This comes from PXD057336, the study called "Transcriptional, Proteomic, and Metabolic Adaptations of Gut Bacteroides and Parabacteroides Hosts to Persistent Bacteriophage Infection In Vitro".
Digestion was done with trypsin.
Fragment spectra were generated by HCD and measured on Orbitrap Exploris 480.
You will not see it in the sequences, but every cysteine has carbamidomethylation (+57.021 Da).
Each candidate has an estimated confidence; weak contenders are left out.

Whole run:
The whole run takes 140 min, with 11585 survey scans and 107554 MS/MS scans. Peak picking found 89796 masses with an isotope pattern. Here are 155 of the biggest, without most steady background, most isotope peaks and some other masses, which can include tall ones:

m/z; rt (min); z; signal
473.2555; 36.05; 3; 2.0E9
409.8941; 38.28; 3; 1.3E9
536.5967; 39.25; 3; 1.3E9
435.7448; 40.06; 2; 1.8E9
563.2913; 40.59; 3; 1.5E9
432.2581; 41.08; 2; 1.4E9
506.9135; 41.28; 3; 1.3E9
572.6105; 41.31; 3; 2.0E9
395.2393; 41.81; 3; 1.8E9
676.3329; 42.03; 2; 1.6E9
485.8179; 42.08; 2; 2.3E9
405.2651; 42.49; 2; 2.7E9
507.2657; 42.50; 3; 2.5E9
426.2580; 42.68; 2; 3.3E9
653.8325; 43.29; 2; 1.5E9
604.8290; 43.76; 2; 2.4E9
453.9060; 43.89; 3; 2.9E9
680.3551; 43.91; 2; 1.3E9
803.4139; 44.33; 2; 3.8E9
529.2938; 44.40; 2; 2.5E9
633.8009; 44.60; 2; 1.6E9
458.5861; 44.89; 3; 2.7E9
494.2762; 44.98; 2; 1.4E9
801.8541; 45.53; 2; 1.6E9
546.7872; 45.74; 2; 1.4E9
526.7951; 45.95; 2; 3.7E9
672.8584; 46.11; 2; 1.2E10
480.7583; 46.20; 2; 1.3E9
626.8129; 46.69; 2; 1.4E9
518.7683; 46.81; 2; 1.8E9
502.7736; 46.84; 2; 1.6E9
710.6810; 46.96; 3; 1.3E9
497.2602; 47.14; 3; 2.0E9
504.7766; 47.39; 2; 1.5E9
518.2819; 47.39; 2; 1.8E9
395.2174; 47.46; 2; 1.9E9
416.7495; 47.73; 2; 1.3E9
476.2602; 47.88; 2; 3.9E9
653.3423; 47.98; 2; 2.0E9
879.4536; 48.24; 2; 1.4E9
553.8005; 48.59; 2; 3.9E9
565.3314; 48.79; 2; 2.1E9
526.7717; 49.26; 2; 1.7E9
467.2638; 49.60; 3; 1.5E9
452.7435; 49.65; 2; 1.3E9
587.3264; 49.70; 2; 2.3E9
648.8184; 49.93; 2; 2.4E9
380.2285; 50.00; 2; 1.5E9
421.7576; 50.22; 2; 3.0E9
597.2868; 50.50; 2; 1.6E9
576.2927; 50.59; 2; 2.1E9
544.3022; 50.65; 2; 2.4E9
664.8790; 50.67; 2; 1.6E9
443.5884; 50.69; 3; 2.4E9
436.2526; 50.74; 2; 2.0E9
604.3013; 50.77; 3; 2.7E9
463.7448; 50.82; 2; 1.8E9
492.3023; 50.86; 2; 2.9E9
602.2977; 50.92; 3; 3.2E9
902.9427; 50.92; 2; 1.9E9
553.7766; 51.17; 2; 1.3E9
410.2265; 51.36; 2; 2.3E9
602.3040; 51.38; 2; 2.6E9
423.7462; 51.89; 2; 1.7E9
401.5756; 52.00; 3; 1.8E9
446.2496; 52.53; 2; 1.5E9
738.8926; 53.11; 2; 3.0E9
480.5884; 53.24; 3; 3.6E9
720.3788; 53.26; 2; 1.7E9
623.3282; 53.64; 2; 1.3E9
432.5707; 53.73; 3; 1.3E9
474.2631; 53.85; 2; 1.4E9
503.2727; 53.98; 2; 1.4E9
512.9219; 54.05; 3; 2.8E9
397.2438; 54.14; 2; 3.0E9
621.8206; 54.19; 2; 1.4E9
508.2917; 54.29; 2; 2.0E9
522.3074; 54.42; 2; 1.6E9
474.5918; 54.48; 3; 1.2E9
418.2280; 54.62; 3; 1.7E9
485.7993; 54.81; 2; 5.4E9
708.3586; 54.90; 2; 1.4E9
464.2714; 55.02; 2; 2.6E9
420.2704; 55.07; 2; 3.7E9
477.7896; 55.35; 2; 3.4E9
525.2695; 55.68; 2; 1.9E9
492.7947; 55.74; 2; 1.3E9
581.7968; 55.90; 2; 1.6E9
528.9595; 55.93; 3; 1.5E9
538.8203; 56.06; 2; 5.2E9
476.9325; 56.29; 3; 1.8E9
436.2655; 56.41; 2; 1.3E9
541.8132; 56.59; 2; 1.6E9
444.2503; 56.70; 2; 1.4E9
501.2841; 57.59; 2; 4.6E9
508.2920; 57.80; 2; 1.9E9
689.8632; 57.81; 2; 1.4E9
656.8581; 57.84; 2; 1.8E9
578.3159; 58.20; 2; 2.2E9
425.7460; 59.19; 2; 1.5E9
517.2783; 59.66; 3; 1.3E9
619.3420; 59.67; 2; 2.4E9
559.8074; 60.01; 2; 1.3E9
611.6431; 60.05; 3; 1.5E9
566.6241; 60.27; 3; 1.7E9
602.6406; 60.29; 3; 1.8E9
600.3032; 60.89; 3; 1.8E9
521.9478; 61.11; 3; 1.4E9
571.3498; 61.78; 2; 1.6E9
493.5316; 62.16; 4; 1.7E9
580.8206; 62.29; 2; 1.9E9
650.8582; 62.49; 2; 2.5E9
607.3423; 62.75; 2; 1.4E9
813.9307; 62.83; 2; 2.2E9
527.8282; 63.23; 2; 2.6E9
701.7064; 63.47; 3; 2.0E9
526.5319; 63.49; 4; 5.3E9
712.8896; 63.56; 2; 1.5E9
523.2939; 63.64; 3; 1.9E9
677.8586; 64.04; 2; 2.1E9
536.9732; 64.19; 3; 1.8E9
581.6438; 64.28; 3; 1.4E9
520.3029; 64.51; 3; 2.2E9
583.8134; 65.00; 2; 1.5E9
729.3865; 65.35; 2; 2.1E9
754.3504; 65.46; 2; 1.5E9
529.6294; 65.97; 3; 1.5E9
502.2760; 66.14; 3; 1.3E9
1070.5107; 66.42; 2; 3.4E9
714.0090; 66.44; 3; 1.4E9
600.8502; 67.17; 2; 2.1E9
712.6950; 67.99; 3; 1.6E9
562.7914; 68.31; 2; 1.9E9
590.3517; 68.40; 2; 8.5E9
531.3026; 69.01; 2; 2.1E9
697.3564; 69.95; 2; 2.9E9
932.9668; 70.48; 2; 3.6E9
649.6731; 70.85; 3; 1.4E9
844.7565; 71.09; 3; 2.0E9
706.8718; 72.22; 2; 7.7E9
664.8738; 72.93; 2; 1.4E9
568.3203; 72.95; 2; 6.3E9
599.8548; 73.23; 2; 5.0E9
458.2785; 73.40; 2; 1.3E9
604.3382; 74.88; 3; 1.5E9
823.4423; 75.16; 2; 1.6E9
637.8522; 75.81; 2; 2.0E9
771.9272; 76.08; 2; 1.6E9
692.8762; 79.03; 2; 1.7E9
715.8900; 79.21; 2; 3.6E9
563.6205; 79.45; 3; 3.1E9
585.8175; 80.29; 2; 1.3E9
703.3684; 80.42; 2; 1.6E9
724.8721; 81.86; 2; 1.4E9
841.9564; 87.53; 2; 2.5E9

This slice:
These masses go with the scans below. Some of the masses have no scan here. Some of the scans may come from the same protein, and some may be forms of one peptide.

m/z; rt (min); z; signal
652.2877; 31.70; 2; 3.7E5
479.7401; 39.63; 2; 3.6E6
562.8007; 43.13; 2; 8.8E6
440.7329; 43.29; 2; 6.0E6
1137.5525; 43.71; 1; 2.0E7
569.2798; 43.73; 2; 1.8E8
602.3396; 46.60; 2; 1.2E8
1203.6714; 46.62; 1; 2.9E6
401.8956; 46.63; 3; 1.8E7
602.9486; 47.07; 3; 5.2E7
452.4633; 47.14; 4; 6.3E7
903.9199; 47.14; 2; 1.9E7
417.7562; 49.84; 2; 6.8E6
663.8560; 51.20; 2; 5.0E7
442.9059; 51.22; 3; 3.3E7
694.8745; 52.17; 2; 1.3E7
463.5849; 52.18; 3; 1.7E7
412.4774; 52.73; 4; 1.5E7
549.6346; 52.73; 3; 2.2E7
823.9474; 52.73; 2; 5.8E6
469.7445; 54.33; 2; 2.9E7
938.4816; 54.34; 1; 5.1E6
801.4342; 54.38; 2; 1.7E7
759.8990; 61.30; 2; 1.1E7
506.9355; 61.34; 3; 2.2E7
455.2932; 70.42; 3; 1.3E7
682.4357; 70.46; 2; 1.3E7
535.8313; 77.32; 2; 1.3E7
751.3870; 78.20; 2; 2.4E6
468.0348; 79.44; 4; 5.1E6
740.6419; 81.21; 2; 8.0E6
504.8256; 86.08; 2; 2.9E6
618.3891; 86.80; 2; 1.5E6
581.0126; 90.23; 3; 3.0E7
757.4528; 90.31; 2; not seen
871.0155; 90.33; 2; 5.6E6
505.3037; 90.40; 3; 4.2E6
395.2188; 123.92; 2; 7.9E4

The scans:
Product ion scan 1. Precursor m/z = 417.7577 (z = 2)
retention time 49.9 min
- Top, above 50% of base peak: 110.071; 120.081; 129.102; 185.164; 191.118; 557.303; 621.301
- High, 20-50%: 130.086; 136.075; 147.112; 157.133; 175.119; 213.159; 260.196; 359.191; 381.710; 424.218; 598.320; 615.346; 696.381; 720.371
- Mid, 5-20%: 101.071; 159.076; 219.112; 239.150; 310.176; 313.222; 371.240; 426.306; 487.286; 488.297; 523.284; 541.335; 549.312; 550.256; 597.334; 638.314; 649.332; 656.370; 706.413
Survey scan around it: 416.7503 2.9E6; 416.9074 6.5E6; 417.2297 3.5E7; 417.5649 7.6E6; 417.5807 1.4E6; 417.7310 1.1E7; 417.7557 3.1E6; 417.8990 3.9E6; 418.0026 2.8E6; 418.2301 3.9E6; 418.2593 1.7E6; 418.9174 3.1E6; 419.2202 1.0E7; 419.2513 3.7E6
Possible identities:
1. KAFLDLK (confidence 25%)
2. KAEVFLK (confidence 25%)
Another sequence also explains some of the peaks.
Identified fragments for the first candidate: 120.081: imm(F); 129.102: y1-H2O; 557.303: b5-H2O; 147.112: y1; 130.086: y1-NH3; 260.196: y2; 706.413: y6

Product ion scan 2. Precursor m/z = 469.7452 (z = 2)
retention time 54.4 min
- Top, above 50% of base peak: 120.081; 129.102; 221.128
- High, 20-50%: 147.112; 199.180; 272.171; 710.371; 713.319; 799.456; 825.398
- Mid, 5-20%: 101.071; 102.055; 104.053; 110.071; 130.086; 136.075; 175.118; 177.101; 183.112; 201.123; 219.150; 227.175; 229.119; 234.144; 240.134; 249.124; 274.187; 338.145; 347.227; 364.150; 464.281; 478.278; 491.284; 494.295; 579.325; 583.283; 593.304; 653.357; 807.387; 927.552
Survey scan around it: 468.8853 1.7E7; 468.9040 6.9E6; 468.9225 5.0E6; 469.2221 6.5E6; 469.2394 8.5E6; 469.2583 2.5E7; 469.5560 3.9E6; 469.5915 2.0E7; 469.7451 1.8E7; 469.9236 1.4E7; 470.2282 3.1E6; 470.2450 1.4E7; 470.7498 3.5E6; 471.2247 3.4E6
Possible identities:
1. IDSEFLSK (confidence 99%)
Protein: Putative beta-lactamase-inhibitor-like PepSY-like domain-containing protein (DW712_03975, A0A412PG18, Bacteroides intestinalis)
Identified fragments: 129.102: y1-H2O; 120.081: imm(F); 825.398: y7; 710.371: y6; 147.112: y1; 201.123: a2; 130.086: y1-NH3; 229.119: b2; 234.144: y2; 102.055: imm(E); 807.387: y7-H2O; 494.295: y4; 364.150: internal-SEF; 347.227: y3

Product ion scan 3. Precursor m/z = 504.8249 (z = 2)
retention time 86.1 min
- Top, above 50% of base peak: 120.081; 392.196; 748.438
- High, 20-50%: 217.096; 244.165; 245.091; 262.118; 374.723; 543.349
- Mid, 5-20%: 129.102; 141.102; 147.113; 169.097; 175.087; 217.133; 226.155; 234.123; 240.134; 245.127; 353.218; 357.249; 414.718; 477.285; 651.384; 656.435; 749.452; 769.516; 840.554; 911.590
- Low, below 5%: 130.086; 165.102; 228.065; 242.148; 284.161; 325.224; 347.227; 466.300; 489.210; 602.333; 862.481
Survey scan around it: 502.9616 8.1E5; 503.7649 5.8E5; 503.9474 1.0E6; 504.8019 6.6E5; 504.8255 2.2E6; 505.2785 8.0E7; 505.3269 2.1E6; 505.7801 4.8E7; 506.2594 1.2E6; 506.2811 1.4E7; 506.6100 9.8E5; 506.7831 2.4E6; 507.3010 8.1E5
Possible identities:
1. PAALIPVSIK (confidence 99%)
Protein: Putative beta-lactamase-inhibitor-like PepSY-like domain-containing protein (DW712_03975, A0A412PG18, Bacteroides intestinalis)
Identified fragments: 543.349: y5; 169.097: b2; 141.102: a2; 840.554: y8; 911.590: y9; 240.134: b3; 147.113: y1; 353.218: b4; 656.435: y6; 129.102: y1-H2O; 769.516: y7; 749.452: b8; 325.224: a4; 347.227: y3; 466.300: b5; 284.161: internal-PVS; 130.086: y1-NH3

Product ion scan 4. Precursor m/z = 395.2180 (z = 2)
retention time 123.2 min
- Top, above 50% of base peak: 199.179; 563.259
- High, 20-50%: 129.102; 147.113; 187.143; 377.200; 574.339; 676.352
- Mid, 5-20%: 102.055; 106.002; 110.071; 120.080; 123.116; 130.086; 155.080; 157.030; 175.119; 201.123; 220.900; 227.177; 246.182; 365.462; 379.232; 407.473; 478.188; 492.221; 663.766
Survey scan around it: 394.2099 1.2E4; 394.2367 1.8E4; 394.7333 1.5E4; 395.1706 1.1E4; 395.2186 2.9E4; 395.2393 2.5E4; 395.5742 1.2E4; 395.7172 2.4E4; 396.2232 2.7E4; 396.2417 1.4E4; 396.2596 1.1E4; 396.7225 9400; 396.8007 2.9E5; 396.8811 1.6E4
Possible identities: unidentified

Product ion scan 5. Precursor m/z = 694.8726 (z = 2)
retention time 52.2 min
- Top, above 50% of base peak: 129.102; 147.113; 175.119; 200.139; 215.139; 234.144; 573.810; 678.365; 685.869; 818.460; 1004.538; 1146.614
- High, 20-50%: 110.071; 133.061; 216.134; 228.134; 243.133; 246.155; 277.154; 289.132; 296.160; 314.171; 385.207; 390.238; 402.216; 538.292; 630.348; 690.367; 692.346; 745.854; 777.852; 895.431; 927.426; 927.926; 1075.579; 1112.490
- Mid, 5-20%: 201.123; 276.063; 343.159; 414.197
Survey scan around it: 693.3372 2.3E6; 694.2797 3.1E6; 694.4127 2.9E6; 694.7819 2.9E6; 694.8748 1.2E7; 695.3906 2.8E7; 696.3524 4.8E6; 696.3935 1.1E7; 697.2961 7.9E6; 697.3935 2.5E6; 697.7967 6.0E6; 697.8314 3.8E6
Possible identities:
1. EIAAWKEEVVSK (confidence 99%)
Protein: Glycosyltransferase family 1 protein (DWZ95_22955, A0A415MUV1, Bacteroides intestinalis)
Identified fragments: 234.144: y2; 215.139: a2; 685.869: precursor-H2O++; 573.810: y10++; 129.102: y1-H2O; 1146.614: y10; 1004.538: y8; 147.113: y1; 818.460: y7; 243.133: b2; 1075.579: y9; 690.367: y6; 296.160: b3-H2O; 314.171: b3; 538.292: y9++; 630.348: y11++; 385.207: b4; 216.134: y2-H2O

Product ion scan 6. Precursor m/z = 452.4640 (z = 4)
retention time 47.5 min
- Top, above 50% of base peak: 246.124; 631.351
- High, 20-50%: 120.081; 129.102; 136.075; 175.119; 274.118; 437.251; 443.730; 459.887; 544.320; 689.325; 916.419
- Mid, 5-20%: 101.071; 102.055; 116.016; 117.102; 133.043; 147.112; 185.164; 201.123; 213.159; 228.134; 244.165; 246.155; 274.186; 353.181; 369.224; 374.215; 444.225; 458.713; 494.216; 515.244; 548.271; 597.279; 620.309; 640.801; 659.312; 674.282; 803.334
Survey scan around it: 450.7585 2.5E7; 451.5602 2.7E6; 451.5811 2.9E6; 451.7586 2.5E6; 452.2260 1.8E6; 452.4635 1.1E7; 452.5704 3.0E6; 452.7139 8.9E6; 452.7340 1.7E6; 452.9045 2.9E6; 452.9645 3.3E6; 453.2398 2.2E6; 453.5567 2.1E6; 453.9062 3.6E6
Possible identities:
1. NSDLPHRQDFCYVR (confidence 99%)
Protein: Glycosyltransferase family 1 protein (DWZ95_22955, A0A415MUV1, Bacteroides intestinalis)
Identified fragments: 689.325: y10++; 120.081: imm(F); 136.075: imm(Y); 175.119: y1; 459.887: y10+++; 437.251: y3; 274.186: y2; 640.801: y9++; 133.043: imm(C(cam)); 101.071: imm(Q); 597.279: y4; 494.216: y7++

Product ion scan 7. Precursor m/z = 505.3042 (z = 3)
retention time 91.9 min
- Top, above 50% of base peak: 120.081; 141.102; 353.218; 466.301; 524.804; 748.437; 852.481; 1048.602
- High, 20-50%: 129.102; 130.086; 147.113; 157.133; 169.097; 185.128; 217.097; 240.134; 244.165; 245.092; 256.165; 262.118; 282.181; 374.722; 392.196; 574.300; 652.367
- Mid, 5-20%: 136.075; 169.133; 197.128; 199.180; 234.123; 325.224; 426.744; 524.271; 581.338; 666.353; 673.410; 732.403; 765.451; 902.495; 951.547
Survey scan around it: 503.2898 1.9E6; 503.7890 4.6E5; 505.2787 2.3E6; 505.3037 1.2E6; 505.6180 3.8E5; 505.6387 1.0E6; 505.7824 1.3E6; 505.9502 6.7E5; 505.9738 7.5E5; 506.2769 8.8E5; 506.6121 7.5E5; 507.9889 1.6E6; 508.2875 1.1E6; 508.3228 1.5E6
Against scan 3, this peptide measures about 505.26 Da heavier. Shared peaks include that scan's b2, b3, b4, b5 and y1. Shifted by that mass: that scan's y3 to 852.481 (y7 here), y5 to 1048.602 (y9 here).
Possible identities:
1. PAALIPVSIKDYVK (confidence 99%)
Protein: Putative beta-lactamase-inhibitor-like PepSY-like domain-containing protein (DW712_03975, A0A412PG18, Bacteroides intestinalis)
Identified fragments: 1048.602: y9; 524.804: y9++; 466.301: b5; 852.481: y7; 141.102: a2; 353.218: b4; 169.097: b2; 256.165: internal-AAL; 129.102: y1-H2O; 147.113: y1; 240.134: b3; 157.133: internal-AL-CO; 185.128: internal-AL; 130.086: y1-NH3; 652.367: y5; 169.133: internal-PV-CO; 136.075: imm(Y); 325.224: a4; 951.547: y8; 426.744: y7++; 524.271: y4; 765.451: y6; 197.128: internal-PV; 673.410: y12++

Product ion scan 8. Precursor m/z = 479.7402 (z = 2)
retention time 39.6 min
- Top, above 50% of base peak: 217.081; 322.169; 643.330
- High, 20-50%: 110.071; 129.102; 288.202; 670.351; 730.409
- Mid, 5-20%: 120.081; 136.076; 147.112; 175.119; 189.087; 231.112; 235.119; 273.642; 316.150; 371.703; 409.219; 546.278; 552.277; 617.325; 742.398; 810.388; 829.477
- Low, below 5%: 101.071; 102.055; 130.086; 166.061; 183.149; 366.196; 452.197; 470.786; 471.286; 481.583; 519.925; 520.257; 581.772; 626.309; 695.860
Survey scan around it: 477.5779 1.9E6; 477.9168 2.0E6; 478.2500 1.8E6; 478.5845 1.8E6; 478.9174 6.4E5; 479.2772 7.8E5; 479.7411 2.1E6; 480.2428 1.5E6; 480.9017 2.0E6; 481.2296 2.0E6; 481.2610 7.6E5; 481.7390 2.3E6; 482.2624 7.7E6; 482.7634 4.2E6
Possible identities:
1. TDVPFHSR (confidence 95%)
Protein: beta-N-acetylhexosaminidase (SAMN04487924_104179, A0A1H4A4Y3, Bacteroides xylanisolvens)
Identified fragments: 643.330: y5; 217.081: b2; 322.169: y5++; 110.071: imm(H); 273.642: y4++; 189.087: a2; 120.081: imm(F); 546.278: y4; 175.119: y1; 742.398: y6; 371.703: y6++; 316.150: b3; 626.309: y5-NH3

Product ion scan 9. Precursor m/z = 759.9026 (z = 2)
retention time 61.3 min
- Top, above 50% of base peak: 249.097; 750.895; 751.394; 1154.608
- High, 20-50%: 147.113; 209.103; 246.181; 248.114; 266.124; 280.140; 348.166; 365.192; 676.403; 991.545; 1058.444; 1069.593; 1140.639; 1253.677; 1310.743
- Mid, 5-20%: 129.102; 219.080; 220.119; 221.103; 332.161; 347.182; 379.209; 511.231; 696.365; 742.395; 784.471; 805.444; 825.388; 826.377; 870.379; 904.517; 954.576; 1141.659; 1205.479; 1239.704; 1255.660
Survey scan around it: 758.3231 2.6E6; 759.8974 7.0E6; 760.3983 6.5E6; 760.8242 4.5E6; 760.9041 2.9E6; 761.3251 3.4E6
Possible identities:
1. QHVYSVEPFSVVK (confidence 99%)
Protein: Glycosyltransferase family 1 protein (DWZ95_22955, A0A415MUV1, Bacteroides intestinalis)
Identified fragments: 249.097: b2-NH3; 751.394: precursor-NH3++; 1154.608: y10; 750.895: precursor-H2O++; 348.166: b3-NH3; 1253.677: y11; 266.124: b2; 991.545: y9; 676.403: y6; 365.192: b3; 248.114: b2-H2O; 147.113: y1; 246.181: y2; 129.102: y1-H2O; 826.377: b7-NH3; 805.444: y7; 511.231: b4-NH3; 904.517: y8; 825.388: b7-H2O; 347.182: b3-H2O; 332.161: internal-PFS

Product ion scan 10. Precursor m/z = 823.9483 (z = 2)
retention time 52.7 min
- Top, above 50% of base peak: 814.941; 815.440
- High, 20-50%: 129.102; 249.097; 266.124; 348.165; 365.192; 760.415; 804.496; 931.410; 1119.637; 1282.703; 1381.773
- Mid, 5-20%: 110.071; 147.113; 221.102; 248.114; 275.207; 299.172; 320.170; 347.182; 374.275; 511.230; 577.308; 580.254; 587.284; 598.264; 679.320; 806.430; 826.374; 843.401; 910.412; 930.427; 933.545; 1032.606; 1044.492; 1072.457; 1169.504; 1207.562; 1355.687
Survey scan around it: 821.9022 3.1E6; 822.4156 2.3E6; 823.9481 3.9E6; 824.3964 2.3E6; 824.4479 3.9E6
Against scan 9, the neutral mass is about 128.09 Da heavier. The peaks in common include scan 9's b2, b3 and y1. Shifted by that mass: that scan's y2 to 374.275 (y3 here), y6 to 804.496 (y7 here), y7 to 933.545 (y8 here), y8 to 1032.606 (y9 here), y9 to 1119.637 (y10 here).
Possible identities:
1. QHVYSVEPFSVVKK (confidence 99%)
Protein: Glycosyltransferase family 1 protein (DWZ95_22955, A0A415MUV1, Bacteroides intestinalis)
Identified fragments: 815.440: precursor-NH3++; 814.941: precursor-H2O++; 249.097: b2-NH3; 1282.703: y11; 129.102: y1-H2O; 266.124: b2; 365.192: b3; 1381.773: y12; 1119.637: y10; 804.496: y7; 348.165: b3-NH3; 248.114: b2-H2O; 275.207: y2; 933.545: y8; 826.374: b7-NH3; 511.230: b4-NH3; 147.113: y1; 347.182: b3-H2O; 1032.606: y9; 843.401: b7; 110.071: imm(H); 374.275: y3; 598.264: b5-NH3

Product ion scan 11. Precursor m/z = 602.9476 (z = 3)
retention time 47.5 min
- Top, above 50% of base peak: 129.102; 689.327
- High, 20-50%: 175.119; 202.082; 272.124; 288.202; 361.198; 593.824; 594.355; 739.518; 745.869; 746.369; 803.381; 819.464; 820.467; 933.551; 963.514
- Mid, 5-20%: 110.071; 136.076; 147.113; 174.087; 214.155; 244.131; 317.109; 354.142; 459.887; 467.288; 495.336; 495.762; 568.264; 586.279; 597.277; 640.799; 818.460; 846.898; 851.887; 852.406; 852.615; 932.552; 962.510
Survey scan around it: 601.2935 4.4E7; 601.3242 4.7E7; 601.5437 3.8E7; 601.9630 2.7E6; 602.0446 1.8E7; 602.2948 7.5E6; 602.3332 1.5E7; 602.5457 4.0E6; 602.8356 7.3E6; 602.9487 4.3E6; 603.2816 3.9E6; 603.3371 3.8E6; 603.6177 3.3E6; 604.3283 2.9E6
The same neutral mass as scan 6, in a different charge state and at about the same time. The peaks in common include that scan's y1, y4, y9++ and y10++.
Possible identities:
1. NSDLPHRQDFCYVR (confidence 99%)
Protein: Glycosyltransferase family 1 protein (DWZ95_22955, A0A415MUV1, Bacteroides intestinalis)
Identified fragments: 689.327: y10++; 803.381: y12++; 202.082: b2; 746.369: y11++ M+1; 745.869: y11++; 175.119: y1; 846.898: y13++; 317.109: b3; 136.076: imm(Y); 597.277: y4; 110.071: imm(H); 174.087: a2; 640.799: y9++

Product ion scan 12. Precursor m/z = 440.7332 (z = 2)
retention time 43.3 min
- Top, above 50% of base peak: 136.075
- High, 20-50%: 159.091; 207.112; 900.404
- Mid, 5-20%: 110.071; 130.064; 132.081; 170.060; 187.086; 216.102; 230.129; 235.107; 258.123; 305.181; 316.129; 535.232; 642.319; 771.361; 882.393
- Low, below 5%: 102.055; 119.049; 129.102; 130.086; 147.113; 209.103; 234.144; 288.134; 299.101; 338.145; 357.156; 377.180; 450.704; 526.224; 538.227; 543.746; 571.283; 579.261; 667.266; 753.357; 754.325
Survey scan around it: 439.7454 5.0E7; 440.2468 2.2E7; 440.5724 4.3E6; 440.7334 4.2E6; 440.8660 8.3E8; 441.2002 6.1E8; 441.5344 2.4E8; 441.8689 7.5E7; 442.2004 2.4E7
Possible identities: unknown
Part of the spectrum fits: YAWEEAEHASK, charge 3, m/z 440.87; its peaks: 147.113: y1; 234.144: y2; 235.107: b2; 305.181: y3; 571.283: y5; 642.319: y6; 771.361: y7; 900.404: y8

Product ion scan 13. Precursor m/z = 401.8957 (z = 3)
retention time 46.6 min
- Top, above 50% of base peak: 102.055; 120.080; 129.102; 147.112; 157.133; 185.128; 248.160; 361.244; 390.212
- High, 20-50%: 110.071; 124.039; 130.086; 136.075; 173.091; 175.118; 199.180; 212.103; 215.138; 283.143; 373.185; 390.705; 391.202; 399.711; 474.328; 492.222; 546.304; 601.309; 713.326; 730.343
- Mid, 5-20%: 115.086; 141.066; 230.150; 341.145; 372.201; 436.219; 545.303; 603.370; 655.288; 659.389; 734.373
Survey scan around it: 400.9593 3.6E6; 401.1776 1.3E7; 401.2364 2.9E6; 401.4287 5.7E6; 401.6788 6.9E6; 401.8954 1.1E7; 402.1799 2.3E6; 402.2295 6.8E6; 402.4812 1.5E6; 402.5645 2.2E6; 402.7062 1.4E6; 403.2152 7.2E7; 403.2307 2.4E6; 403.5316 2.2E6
Possible identities:
1. KNFPNEIITK (confidence 99%)
Protein: Putative beta-lactamase-inhibitor-like PepSY-like domain-containing protein (DW712_03975, A0A412PG18, Bacteroides intestinalis)
Identified fragments: 248.160: y2; 361.244: y3; 120.080: imm(F); 147.112: y1; 129.102: y1-H2O; 390.212: b3; 102.055: imm(E); 730.343: b6; 474.328: y4; 130.086: y1-NH3; 601.309: b5; 713.326: b6-NH3; 373.185: b3-NH3; 212.103: internal-PN; 215.138: internal-IT; 341.145: internal-PNE; 372.201: b3-H2O; 230.150: y2-H2O; 603.370: y5

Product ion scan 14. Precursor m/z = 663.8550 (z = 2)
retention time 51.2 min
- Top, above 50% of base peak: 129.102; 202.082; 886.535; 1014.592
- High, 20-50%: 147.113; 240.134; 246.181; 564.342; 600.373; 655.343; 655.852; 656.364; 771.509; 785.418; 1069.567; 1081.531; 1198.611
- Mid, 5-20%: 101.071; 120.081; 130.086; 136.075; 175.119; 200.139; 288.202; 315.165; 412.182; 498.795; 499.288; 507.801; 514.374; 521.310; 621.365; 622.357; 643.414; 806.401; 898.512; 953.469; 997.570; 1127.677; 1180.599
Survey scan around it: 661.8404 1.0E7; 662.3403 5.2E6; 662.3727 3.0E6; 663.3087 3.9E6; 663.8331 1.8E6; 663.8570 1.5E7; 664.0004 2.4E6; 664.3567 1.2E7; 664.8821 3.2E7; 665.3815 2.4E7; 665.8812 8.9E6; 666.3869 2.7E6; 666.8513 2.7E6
Possible identities:
1. KEGNLYTFQVK (confidence 99%)
Protein: Glycosyltransferase family 1 protein (DWZ95_22955, A0A415MUV1, Bacteroides intestinalis)
Identified fragments: 129.102: y1-H2O; 147.113: y1; 1069.567: y9; 1198.611: y10; 785.418: y6; 246.181: y2; 1081.531: b9; 655.343: precursor-NH3++; 240.134: b2-H2O; 315.165: b3; 130.086: y1-NH3; 120.081: imm(F); 622.357: y5; 101.071: imm(Q); 953.469: b8; 1180.599: b10; 806.401: b7; 136.075: imm(Y); 898.512: y7; 521.310: y4; 412.182: b4-NH3

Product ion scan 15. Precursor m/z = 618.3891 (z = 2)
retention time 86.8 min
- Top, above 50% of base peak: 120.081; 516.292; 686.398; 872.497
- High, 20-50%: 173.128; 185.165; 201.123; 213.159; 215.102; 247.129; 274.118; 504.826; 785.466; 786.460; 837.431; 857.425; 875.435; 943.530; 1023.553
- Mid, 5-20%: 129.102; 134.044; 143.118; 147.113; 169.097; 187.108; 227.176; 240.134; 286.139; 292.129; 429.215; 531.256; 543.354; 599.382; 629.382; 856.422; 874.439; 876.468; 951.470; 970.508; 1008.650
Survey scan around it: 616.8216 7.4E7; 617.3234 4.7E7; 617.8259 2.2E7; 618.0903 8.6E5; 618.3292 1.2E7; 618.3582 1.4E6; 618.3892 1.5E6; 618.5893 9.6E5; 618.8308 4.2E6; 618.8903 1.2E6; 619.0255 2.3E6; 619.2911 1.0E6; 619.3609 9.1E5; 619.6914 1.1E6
Possible identities:
1. GAVPAALIPVSIK (confidence 90%)
Protein: Putative beta-lactamase-inhibitor-like PepSY-like domain-containing protein (DW712_03975, A0A412PG18, Bacteroides intestinalis)
Identified fragments: 504.826: y10++; 129.102: y1-H2O; 543.354: y5; 1008.650: y10; 147.113: y1

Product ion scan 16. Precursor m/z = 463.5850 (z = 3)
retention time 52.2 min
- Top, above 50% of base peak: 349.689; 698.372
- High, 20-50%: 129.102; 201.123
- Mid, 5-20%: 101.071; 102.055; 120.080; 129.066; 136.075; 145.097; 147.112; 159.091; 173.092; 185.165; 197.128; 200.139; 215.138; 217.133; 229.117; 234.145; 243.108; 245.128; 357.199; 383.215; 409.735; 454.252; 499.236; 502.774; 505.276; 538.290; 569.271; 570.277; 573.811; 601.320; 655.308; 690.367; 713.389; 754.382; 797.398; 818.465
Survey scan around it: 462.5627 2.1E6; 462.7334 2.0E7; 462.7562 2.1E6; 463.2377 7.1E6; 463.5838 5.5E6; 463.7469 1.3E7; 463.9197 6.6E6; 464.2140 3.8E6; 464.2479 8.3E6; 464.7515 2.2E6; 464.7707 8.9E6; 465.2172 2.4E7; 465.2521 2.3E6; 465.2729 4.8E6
Same neutral mass as scan 5, at another charge and at about the same time. Shared peaks include that scan's y1, y2, y6, y7, y9++ and y10++.
Possible identities:
1. EIAAWKEEVVSK (confidence 99%)
Protein: Glycosyltransferase family 1 protein (DWZ95_22955, A0A415MUV1, Bacteroides intestinalis)
Identified fragments: 129.102: y1-H2O; 215.138: a2; 573.811: y10++; 147.112: y1; 690.367: y6; 159.091: imm(W); 502.774: y8++; 234.145: y2; 538.290: y9++; 818.465: y7; 102.055: a1; 409.735: y7++
Probable second peptide in the scan: DLPFAHAR, charge 2, m/z 463.74; its peaks: 229.117: b2; 383.215: y3; 454.252: y4; 601.320: y5; 698.372: y6

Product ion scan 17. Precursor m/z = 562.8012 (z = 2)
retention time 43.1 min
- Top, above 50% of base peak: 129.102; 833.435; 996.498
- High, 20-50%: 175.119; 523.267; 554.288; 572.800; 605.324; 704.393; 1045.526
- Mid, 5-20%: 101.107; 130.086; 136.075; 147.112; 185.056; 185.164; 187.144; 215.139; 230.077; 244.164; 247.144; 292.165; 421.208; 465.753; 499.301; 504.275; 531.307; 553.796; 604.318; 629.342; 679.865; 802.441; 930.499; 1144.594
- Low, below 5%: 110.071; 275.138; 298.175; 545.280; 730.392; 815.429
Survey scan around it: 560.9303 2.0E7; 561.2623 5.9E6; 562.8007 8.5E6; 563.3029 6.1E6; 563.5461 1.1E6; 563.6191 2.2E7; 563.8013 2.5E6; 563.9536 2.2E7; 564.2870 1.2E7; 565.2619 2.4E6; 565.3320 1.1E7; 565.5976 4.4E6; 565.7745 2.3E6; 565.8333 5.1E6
Possible identities:
1. KYEVTLTDR (confidence 99%)
Protein: Putative beta-lactamase-inhibitor-like PepSY-like domain-containing protein (DW712_03975, A0A412PG18, Bacteroides intestinalis)
Identified fragments: 996.498: y8; 833.435: y7; 605.324: y5; 704.393: y6; 554.288: precursor-NH3++; 175.119: y1; 136.075: imm(Y); 187.144: internal-TL-CO; 215.139: internal-TL; 292.165: b2; 101.107: a1; 504.275: y4; 553.796: precursor-H2O++; 421.208: b3; 275.138: b2-NH3; 815.429: y7-H2O

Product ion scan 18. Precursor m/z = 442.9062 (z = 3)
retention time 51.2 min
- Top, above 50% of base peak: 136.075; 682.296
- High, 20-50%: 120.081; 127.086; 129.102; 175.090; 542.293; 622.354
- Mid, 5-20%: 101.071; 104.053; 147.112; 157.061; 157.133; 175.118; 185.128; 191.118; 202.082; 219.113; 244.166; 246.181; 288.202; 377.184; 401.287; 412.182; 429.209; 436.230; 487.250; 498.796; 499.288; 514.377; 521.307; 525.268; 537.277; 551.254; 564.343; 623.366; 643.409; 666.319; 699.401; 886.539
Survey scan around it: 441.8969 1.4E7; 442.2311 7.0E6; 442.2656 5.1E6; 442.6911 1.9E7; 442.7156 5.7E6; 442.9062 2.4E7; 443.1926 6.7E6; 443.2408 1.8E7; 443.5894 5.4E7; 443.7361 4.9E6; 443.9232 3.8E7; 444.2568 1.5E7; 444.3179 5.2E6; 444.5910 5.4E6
The same neutral mass as scan 14, in a different charge state and at about the same time. The peaks in common include that scan's y1, y2, y4 and y5.
Possible identities:
1. KEGNLYTFQVK (confidence 99%)
Protein: Glycosyltransferase family 1 protein (DWZ95_22955, A0A415MUV1, Bacteroides intestinalis)
Identified fragments: 136.075: imm(Y); 120.081: imm(F); 622.354: y5; 542.293: b5; 129.102: y1-H2O; 412.182: b4-NH3; 525.268: b5-NH3; 147.112: y1; 521.307: y4; 429.209: b4; 377.184: internal-TFQ; 101.071: imm(Q); 246.181: y2

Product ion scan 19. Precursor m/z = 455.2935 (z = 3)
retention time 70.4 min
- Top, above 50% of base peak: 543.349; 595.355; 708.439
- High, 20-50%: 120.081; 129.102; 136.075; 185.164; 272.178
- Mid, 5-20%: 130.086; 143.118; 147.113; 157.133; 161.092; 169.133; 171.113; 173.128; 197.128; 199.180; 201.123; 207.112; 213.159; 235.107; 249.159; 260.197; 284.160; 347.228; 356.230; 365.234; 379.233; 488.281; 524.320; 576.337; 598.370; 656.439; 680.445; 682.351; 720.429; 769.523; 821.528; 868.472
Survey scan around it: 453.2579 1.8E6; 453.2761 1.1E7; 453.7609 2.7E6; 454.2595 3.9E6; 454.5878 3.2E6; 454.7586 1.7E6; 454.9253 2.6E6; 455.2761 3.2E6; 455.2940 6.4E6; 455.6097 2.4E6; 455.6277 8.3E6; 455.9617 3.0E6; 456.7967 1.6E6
Against scan 3, the neutral mass is about 355.22 Da heavier. Shared peaks include scan 3's y1, y3, y5, y6 and y7. Moved by the same mass: scan 3's b2 to 524.320 (b6 here), b3 to 595.355 (b7 here), b4 to 708.439 (b8 here), b5 to 821.528 (b9 here).
Possible identities:
1. KGAVPAALIPVSIK (confidence 99%)
Protein: Putative beta-lactamase-inhibitor-like PepSY-like domain-containing protein (DW712_03975, A0A412PG18, Bacteroides intestinalis)
Identified fragments: 543.349: y5; 708.439: b8; 595.355: b7; 120.081: b3-H2O++; 272.178: y5++; 129.102: y1-H2O; 147.113: y1; 524.320: b6; 347.228: y3; 356.230: b4; 656.439: y6; 284.160: internal-PVS; 173.128: internal-SI-CO; 143.118: internal-AV-CO; 197.128: internal-VP; 169.133: internal-VP-CO; 201.123: internal-SI; 130.086: y1-NH3; 680.445: a8; 171.113: internal-AV; 769.523: y7; 260.197: y2; 821.528: b9

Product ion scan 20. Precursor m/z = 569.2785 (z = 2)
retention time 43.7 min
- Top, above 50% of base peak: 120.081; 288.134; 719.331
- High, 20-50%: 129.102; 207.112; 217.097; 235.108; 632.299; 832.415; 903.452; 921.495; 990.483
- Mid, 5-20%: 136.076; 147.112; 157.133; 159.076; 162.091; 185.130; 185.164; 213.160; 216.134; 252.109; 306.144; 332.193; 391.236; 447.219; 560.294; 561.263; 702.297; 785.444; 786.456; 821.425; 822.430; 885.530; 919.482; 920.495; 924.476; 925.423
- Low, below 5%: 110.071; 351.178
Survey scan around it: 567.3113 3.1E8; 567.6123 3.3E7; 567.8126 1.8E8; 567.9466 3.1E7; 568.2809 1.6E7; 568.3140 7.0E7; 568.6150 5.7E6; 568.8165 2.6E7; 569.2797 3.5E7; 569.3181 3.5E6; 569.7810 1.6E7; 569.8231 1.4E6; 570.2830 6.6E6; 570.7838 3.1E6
Possible identities:
1. FSALSANDNAK (confidence 99%)
Protein: Glycosyltransferase family 1 protein (DWZ95_22955, A0A415MUV1, Bacteroides intestinalis)
Identified fragments: 719.331: y7; 120.081: imm(F); 288.134: b3-H2O; 217.097: b2-H2O; 903.452: y9; 207.112: a2; 832.415: y8; 129.102: y1-H2O; 632.299: y6; 990.483: y10; 235.108: b2; 306.144: b3; 561.263: y5; 157.133: internal-AL-CO; 332.193: y3; 185.130: internal-AL; 147.112: y1; 702.297: y7-NH3; 159.076: internal-SA; 447.219: y4

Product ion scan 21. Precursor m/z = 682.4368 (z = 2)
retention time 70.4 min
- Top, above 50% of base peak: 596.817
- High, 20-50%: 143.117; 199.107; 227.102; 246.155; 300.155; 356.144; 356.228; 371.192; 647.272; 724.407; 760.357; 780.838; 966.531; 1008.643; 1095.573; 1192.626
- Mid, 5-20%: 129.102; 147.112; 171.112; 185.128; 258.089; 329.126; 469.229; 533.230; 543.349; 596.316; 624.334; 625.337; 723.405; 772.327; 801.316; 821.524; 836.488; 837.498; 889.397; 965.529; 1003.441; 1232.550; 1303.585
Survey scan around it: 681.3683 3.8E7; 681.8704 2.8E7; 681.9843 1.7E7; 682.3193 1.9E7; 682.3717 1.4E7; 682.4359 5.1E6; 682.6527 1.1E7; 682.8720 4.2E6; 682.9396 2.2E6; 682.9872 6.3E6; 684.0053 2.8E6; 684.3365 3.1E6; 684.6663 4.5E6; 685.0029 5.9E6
Same neutral mass as scan 19, in a different charge state and at about the same time. Shared peaks include scan 19's b4, b9, y1 and y5.
Possible identities:
1. KGAVPAALIPVSIK (confidence 60%)
Protein: Putative beta-lactamase-inhibitor-like PepSY-like domain-containing protein (DW712_03975, A0A412PG18, Bacteroides intestinalis), if the peptide is right
Identified fragments: 1008.643: y10; 356.228: b4; 129.102: y1-H2O; 543.349: y5; 147.112: y1; 821.524: b9
Probable second peptide in the scan: ADIALPCATQNELNGDDAR, charge 3, m/z 681.98; its peaks: 246.155: y2; 300.155: b3; 371.192: b4; 533.230: y5; 647.272: y6; 760.357: y7; 889.397: y8; 1003.441: y9; 1232.550: y11; 1303.585: y12

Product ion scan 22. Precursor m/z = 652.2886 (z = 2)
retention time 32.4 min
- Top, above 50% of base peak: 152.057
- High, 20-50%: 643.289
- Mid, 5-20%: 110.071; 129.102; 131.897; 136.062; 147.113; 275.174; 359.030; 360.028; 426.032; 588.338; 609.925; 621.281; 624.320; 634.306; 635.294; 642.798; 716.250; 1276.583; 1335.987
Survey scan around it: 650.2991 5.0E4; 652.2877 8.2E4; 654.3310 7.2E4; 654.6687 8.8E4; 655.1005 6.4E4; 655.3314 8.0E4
Possible identities: unknown

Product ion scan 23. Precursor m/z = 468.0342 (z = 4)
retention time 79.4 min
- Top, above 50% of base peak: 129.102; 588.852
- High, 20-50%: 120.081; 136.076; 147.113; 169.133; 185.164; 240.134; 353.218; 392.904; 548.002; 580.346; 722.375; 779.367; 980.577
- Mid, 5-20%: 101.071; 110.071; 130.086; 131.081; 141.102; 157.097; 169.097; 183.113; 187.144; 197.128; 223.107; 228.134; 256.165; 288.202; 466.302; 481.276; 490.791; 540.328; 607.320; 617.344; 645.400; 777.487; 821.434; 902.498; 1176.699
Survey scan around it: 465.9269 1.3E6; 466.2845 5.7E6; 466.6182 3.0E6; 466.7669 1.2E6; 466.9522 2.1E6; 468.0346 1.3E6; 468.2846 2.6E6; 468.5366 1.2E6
Possible identities:
1. GAVPAALIPVSIKDYVKK (confidence 90%)
Protein: Putative beta-lactamase-inhibitor-like PepSY-like domain-containing protein (DW712_03975, A0A412PG18, Bacteroides intestinalis)
Identified fragments: 588.852: y10++; 129.102: y1-H2O; 392.904: y10+++; 147.113: y1; 580.346: b7; 169.133: internal-VP-CO; 136.076: imm(Y); 548.002: y15+++; 353.218: internal-PAAL; 980.577: y8; 240.134: internal-PAA; 169.097: internal-PA; 1176.699: y10; 197.128: internal-VP; 490.791: y8++; 141.102: internal-PA-CO; 130.086: y1-NH3; 466.302: internal-PAALI; 101.071: a2; 228.134: b3; 256.165: internal-AAL; 645.400: y11++; 540.328: y9++

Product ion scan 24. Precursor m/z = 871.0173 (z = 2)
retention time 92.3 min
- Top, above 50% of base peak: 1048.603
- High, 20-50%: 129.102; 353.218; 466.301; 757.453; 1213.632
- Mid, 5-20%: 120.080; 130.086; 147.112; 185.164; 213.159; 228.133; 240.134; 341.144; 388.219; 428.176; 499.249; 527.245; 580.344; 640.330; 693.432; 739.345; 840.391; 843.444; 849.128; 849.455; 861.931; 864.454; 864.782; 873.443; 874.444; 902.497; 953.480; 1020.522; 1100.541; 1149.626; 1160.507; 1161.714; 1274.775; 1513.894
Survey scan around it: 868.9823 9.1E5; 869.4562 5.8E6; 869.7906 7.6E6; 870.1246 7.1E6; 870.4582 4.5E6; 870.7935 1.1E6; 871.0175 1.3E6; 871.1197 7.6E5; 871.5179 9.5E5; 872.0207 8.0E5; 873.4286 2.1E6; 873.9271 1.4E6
Compared with scan 23, this peptide measures about 128.09 Da lighter. Shared peaks include that scan's b3, b7 and y1. Shifted by that mass: that scan's y10 to 1048.603 (y9 here).
Possible identities:
1. GAVPAALIPVSIKDYVK (confidence 90%)
Protein: Putative beta-lactamase-inhibitor-like PepSY-like domain-containing protein (DW712_03975, A0A412PG18, Bacteroides intestinalis)
Identified fragments: 1048.603: y9; 757.453: y14++; 353.218: internal-PAAL; 129.102: y1-H2O; 466.301: internal-PAALI; 1513.894: y14; 240.134: internal-PAA; 147.112: y1; 1274.775: y11; 580.344: b7; 228.133: b3; 693.432: b8; 130.086: y1-NH3
Probable second peptide in the scan: SPDQVLFITGM[Oxidation]FPSGK, charge 2, m/z 870.43; its peaks: 388.219: y4; 428.176: b4; 527.245: b5; 640.330: b6; 739.345: y7; 840.391: y8; 953.480: y9; 1100.541: y10; 1213.632: y11

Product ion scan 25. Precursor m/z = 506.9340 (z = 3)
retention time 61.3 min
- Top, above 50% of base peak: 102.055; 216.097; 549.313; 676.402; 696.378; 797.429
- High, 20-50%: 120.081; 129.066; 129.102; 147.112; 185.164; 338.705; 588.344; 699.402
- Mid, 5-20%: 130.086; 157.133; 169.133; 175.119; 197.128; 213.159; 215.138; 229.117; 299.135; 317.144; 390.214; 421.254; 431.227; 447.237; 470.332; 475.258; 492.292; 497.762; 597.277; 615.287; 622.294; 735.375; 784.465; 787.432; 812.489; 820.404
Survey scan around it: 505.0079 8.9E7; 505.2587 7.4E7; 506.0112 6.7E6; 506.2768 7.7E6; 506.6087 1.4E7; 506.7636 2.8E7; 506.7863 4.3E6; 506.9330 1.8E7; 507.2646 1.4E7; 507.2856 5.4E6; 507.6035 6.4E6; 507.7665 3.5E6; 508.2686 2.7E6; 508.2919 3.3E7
Possible identities:
1. QHVYSVEPFSVVK (confidence 90%)
Protein: Glycosyltransferase family 1 protein (DWZ95_22955, A0A415MUV1, Bacteroides intestinalis)
Identified fragments: 676.402: y6; 102.055: imm(E); 129.102: y1-H2O; 147.112: y1; 338.705: y6++; 120.081: imm(F); 597.277: b5-H2O; 615.287: b5; 130.086: y1-NH3; 787.432: y7-H2O
Probable second peptide in the scan: TNTFGAVFR, charge 2, m/z 506.76; its peaks: 175.119: y1; 216.097: b2; 317.144: b3; 421.254: y3; 492.292: y4; 549.313: y5; 696.378: y6; 797.429: y7

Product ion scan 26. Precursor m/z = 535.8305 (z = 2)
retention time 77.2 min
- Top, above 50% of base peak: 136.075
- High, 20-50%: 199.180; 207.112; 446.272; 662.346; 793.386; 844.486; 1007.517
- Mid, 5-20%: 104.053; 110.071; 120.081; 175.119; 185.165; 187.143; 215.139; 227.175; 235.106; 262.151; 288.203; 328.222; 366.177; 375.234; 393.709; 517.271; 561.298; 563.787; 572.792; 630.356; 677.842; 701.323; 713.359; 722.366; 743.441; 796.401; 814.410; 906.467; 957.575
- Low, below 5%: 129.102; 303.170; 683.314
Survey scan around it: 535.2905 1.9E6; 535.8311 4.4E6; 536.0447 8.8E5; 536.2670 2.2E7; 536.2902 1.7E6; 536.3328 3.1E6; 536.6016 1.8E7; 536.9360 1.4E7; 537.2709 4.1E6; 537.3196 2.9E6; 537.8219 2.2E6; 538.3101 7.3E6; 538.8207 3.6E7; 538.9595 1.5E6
Possible identities:
1. ILTIINDIR (confidence 99%)
Protein: Acyl carrier protein (DWX27_10310, A0A412P9E2, Bacteroides intestinalis)
Identified fragments: 844.486: y7; 199.180: a2; 630.356: y5; 227.175: b2; 288.203: y2; 743.441: y6; 175.119: y1; 517.271: y4; 957.575: y8; 328.222: b3
Probable second peptide in the scan: YADLHTIMTDAISR, charge 3, m/z 536.27; its peaks: 235.106: b2; 262.151: y2; 375.234: y3; 446.272: y4; 561.298: y5; 662.346: y6; 701.323: b6; 793.386: y7; 814.410: b7; 906.467: y8; 1007.517: y9

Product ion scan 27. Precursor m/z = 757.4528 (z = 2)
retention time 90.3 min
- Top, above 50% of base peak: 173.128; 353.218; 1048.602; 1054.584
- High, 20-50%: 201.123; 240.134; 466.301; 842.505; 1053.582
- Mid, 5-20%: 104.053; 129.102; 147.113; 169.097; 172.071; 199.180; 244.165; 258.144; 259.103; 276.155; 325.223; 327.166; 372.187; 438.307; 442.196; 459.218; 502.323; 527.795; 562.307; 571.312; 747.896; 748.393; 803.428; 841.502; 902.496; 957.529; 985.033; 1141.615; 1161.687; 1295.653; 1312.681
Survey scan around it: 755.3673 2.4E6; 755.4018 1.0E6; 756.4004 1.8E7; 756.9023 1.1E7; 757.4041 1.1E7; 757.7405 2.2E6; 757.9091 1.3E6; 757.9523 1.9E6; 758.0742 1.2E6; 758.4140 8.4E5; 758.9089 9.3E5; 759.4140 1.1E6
Same neutral mass as scan 7, in a different charge state, but 2 min earlier. Shared peaks include scan 7's b2, b3, b4, b5, y1 and y9.
Possible identities:
1. PAALIPVSIKDYVK (confidence 85%)
Protein: Putative beta-lactamase-inhibitor-like PepSY-like domain-containing protein (DW712_03975, A0A412PG18, Bacteroides intestinalis)
Identified fragments: 1048.602: y9; 353.218: b4; 240.134: b3; 466.301: b5; 325.223: a4; 1161.687: y10; 147.113: y1; 169.097: b2; 438.307: a5; 129.102: y1-H2O

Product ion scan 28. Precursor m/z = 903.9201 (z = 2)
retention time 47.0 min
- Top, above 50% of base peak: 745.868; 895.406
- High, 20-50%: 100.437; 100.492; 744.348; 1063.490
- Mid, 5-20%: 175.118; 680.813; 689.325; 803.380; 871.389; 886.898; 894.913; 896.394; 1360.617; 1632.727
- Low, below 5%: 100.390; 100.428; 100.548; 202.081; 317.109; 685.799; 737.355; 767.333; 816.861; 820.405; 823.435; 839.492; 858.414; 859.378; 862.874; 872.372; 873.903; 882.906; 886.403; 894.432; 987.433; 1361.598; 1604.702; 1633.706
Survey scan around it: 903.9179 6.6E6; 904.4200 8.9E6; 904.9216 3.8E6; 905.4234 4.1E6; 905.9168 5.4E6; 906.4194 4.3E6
Same neutral mass as scan 11, at another charge and at about the same time. The peaks in common include scan 11's b2, b3, y1, y10++, y11++ and y12++.
Possible identities:
1. NSDLPHRQDFCYVR (confidence 99%)
Protein: Glycosyltransferase family 1 protein (DWZ95_22955, A0A415MUV1, Bacteroides intestinalis)
Identified fragments: 745.868: y11++; 895.406: precursor-NH3++; 744.348: y5; 1063.490: b9; 894.913: precursor-H2O++; 175.118: y1; 689.325: y10++; 680.813: y10-NH3++; 1360.617: y10-NH3; 1632.727: b13; 803.380: y12++; 737.355: y11-NH3++; 317.109: b3; 202.081: b2; 987.433: y7; 767.333: b12++; 816.861: b13++; 685.799: b11++; 820.405: b7; 859.378: y6

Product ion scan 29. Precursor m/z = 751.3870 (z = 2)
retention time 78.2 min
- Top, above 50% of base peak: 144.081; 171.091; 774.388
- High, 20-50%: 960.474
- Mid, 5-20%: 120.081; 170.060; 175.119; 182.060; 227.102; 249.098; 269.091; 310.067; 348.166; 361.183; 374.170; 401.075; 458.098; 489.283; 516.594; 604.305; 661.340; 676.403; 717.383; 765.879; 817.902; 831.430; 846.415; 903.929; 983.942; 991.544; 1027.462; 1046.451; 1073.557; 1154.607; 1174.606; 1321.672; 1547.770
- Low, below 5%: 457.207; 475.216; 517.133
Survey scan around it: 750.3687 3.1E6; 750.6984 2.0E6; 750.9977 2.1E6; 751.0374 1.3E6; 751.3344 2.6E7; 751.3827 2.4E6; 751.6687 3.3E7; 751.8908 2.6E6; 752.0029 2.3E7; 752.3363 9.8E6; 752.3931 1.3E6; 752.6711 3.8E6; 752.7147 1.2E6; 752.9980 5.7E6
Compared with scan 9, this peptide measures about 17.03 Da lighter. Shared peaks include scan 9's y6, y9 and y10. Shifted by that mass: that scan's b2 to 249.098, b3 to 348.166.
Possible identities:
1. [Gln->pyro-Glu]-QHVYSVEPFSVVK (confidence 90%)
Protein: Glycosyltransferase family 1 protein (DWZ95_22955, A0A415MUV1, Bacteroides intestinalis)
Identified fragments: 249.098: b2; 348.166: b3; 120.081: imm(F); 1154.607: y10; 991.544: y9; 676.403: y6

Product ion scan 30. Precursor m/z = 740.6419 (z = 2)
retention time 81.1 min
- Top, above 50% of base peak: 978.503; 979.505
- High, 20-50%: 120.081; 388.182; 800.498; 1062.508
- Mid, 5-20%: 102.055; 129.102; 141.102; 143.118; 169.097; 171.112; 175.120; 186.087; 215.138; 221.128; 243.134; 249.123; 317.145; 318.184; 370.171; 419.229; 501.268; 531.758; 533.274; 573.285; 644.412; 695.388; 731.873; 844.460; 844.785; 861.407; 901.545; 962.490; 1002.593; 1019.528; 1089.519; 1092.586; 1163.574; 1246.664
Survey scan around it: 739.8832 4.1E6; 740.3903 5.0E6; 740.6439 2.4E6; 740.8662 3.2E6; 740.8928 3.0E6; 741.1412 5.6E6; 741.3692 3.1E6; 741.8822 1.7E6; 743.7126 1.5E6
Possible identities: none found
Part of the spectrum fits: TTNALPGEFPYLR, charge 2, m/z 739.89; its peaks: 175.120: y1; 317.145: b3; 388.182: b4; 501.268: b5; 695.388: y5; 978.503: y8

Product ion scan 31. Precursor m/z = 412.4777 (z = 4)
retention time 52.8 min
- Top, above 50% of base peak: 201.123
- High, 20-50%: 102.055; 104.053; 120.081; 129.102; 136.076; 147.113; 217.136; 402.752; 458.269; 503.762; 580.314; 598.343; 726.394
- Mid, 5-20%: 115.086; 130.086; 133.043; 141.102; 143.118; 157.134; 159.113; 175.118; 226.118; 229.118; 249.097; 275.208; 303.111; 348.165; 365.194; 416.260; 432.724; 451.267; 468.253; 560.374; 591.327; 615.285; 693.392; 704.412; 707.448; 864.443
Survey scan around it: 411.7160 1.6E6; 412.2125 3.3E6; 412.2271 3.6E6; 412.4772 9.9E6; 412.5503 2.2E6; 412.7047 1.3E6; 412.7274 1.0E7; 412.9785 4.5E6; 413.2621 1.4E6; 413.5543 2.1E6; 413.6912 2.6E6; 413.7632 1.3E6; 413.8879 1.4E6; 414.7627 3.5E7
Same neutral mass as scan 10, in a different charge state and at about the same time. Shared peaks include scan 10's b3, y1 and y2.
Possible identities:
1. QHVYSVEPFSVVKK (confidence 99%)
Protein: Glycosyltransferase family 1 protein (DWZ95_22955, A0A415MUV1, Bacteroides intestinalis)
Identified fragments: 120.081: imm(F); 129.102: y1-H2O; 402.752: y7++; 136.076: imm(Y); 102.055: imm(E); 458.269: y8-H2O++; 147.113: y1; 560.374: y5; 275.208: y2; 615.285: b5; 707.448: y6; 130.086: y1-NH3; 348.165: b3-NH3; 249.097: b2-NH3; 365.194: b3

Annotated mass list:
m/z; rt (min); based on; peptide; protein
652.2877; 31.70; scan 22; no label; -
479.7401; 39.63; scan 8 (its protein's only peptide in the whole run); TDVPFHSR; beta-N-acetylhexosaminidase (A0A1H4A4Y3) (rests on one peptide)
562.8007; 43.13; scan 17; KYEVTLTDR; Putative beta-lactamase-inhibitor-like PepSY-like domain-containing protein (A0A412PG18)
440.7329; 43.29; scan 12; no label; -
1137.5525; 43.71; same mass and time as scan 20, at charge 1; FSALSANDNAK; Glycosyltransferase family 1 protein (A0A415MUV1)
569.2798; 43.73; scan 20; FSALSANDNAK; Glycosyltransferase family 1 protein (A0A415MUV1)
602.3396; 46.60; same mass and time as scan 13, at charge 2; KNFPNEIITK; Putative beta-lactamase-inhibitor-like PepSY-like domain-containing protein (A0A412PG18)
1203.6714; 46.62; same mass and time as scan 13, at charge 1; KNFPNEIITK; Putative beta-lactamase-inhibitor-like PepSY-like domain-containing protein (A0A412PG18)
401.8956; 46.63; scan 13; KNFPNEIITK; Putative beta-lactamase-inhibitor-like PepSY-like domain-containing protein (A0A412PG18)
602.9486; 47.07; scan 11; NSDLPHRQDFCYVR; Glycosyltransferase family 1 protein (A0A415MUV1)
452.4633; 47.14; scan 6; NSDLPHRQDFCYVR; Glycosyltransferase family 1 protein (A0A415MUV1)
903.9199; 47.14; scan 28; NSDLPHRQDFCYVR; Glycosyltransferase family 1 protein (A0A415MUV1)
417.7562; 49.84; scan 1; KAFLDLK (only a guess); -
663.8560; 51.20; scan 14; KEGNLYTFQVK; Glycosyltransferase family 1 protein (A0A415MUV1)
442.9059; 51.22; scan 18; KEGNLYTFQVK; Glycosyltransferase family 1 protein (A0A415MUV1)
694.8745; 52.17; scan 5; EIAAWKEEVVSK; Glycosyltransferase family 1 protein (A0A415MUV1)
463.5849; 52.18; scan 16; EIAAWKEEVVSK; Glycosyltransferase family 1 protein (A0A415MUV1)
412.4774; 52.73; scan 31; QHVYSVEPFSVVKK; Glycosyltransferase family 1 protein (A0A415MUV1)
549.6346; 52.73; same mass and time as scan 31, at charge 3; QHVYSVEPFSVVKK; Glycosyltransferase family 1 protein (A0A415MUV1)
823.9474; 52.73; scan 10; QHVYSVEPFSVVKK; Glycosyltransferase family 1 protein (A0A415MUV1)
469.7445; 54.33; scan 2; IDSEFLSK; Putative beta-lactamase-inhibitor-like PepSY-like domain-containing protein (A0A412PG18)
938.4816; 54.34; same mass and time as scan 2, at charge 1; IDSEFLSK; Putative beta-lactamase-inhibitor-like PepSY-like domain-containing protein (A0A412PG18)
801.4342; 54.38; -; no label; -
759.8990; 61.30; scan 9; QHVYSVEPFSVVK; Glycosyltransferase family 1 protein (A0A415MUV1)
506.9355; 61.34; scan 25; QHVYSVEPFSVVK; Glycosyltransferase family 1 protein (A0A415MUV1)
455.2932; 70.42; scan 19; KGAVPAALIPVSIK; Putative beta-lactamase-inhibitor-like PepSY-like domain-containing protein (A0A412PG18)
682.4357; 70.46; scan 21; KGAVPAALIPVSIK (uncertain); Putative beta-lactamase-inhibitor-like PepSY-like domain-containing protein (A0A412PG18), if the peptide is right
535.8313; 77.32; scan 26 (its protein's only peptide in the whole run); ILTIINDIR; Acyl carrier protein (A0A412P9E2) (rests on one peptide)
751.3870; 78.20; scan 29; [Gln->pyro-Glu]-QHVYSVEPFSVVK; Glycosyltransferase family 1 protein (A0A415MUV1)
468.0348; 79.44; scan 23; GAVPAALIPVSIKDYVKK; Putative beta-lactamase-inhibitor-like PepSY-like domain-containing protein (A0A412PG18)
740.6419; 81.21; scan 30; no label; -
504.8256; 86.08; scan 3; PAALIPVSIK; Putative beta-lactamase-inhibitor-like PepSY-like domain-containing protein (A0A412PG18)
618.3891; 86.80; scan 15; GAVPAALIPVSIK; Putative beta-lactamase-inhibitor-like PepSY-like domain-containing protein (A0A412PG18)
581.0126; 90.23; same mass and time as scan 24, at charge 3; GAVPAALIPVSIKDYVK; Putative beta-lactamase-inhibitor-like PepSY-like domain-containing protein (A0A412PG18)
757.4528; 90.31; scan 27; PAALIPVSIKDYVK; Putative beta-lactamase-inhibitor-like PepSY-like domain-containing protein (A0A412PG18)
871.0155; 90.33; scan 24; GAVPAALIPVSIKDYVK; Putative beta-lactamase-inhibitor-like PepSY-like domain-containing protein (A0A412PG18)
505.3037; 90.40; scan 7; PAALIPVSIKDYVK; Putative beta-lactamase-inhibitor-like PepSY-like domain-containing protein (A0A412PG18)
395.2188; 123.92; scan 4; no label; -

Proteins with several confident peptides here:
- Scans 2, 3, 7, 13, 15, 17, 19, 23, 24 and 27: 9 peptides of Putative beta-lactamase-inhibitor-like PepSY-like domain-containing protein (DW712_03975, A0A412PG18, Bacteroides intestinalis). These scans cover residues 53-69 and 87-114 of its 145 residues. Scan 21 may belong here too.
- Scans 5, 6, 9, 10, 11, 14, 16, 18, 20, 25, 28, 29 and 31: 6 peptides of Glycosyltransferase family 1 protein (DWZ95_22955, A0A415MUV1, Bacteroides intestinalis). These scans cover residues 716-726, 729-740, 796-819 and 838-851 of its 854 residues.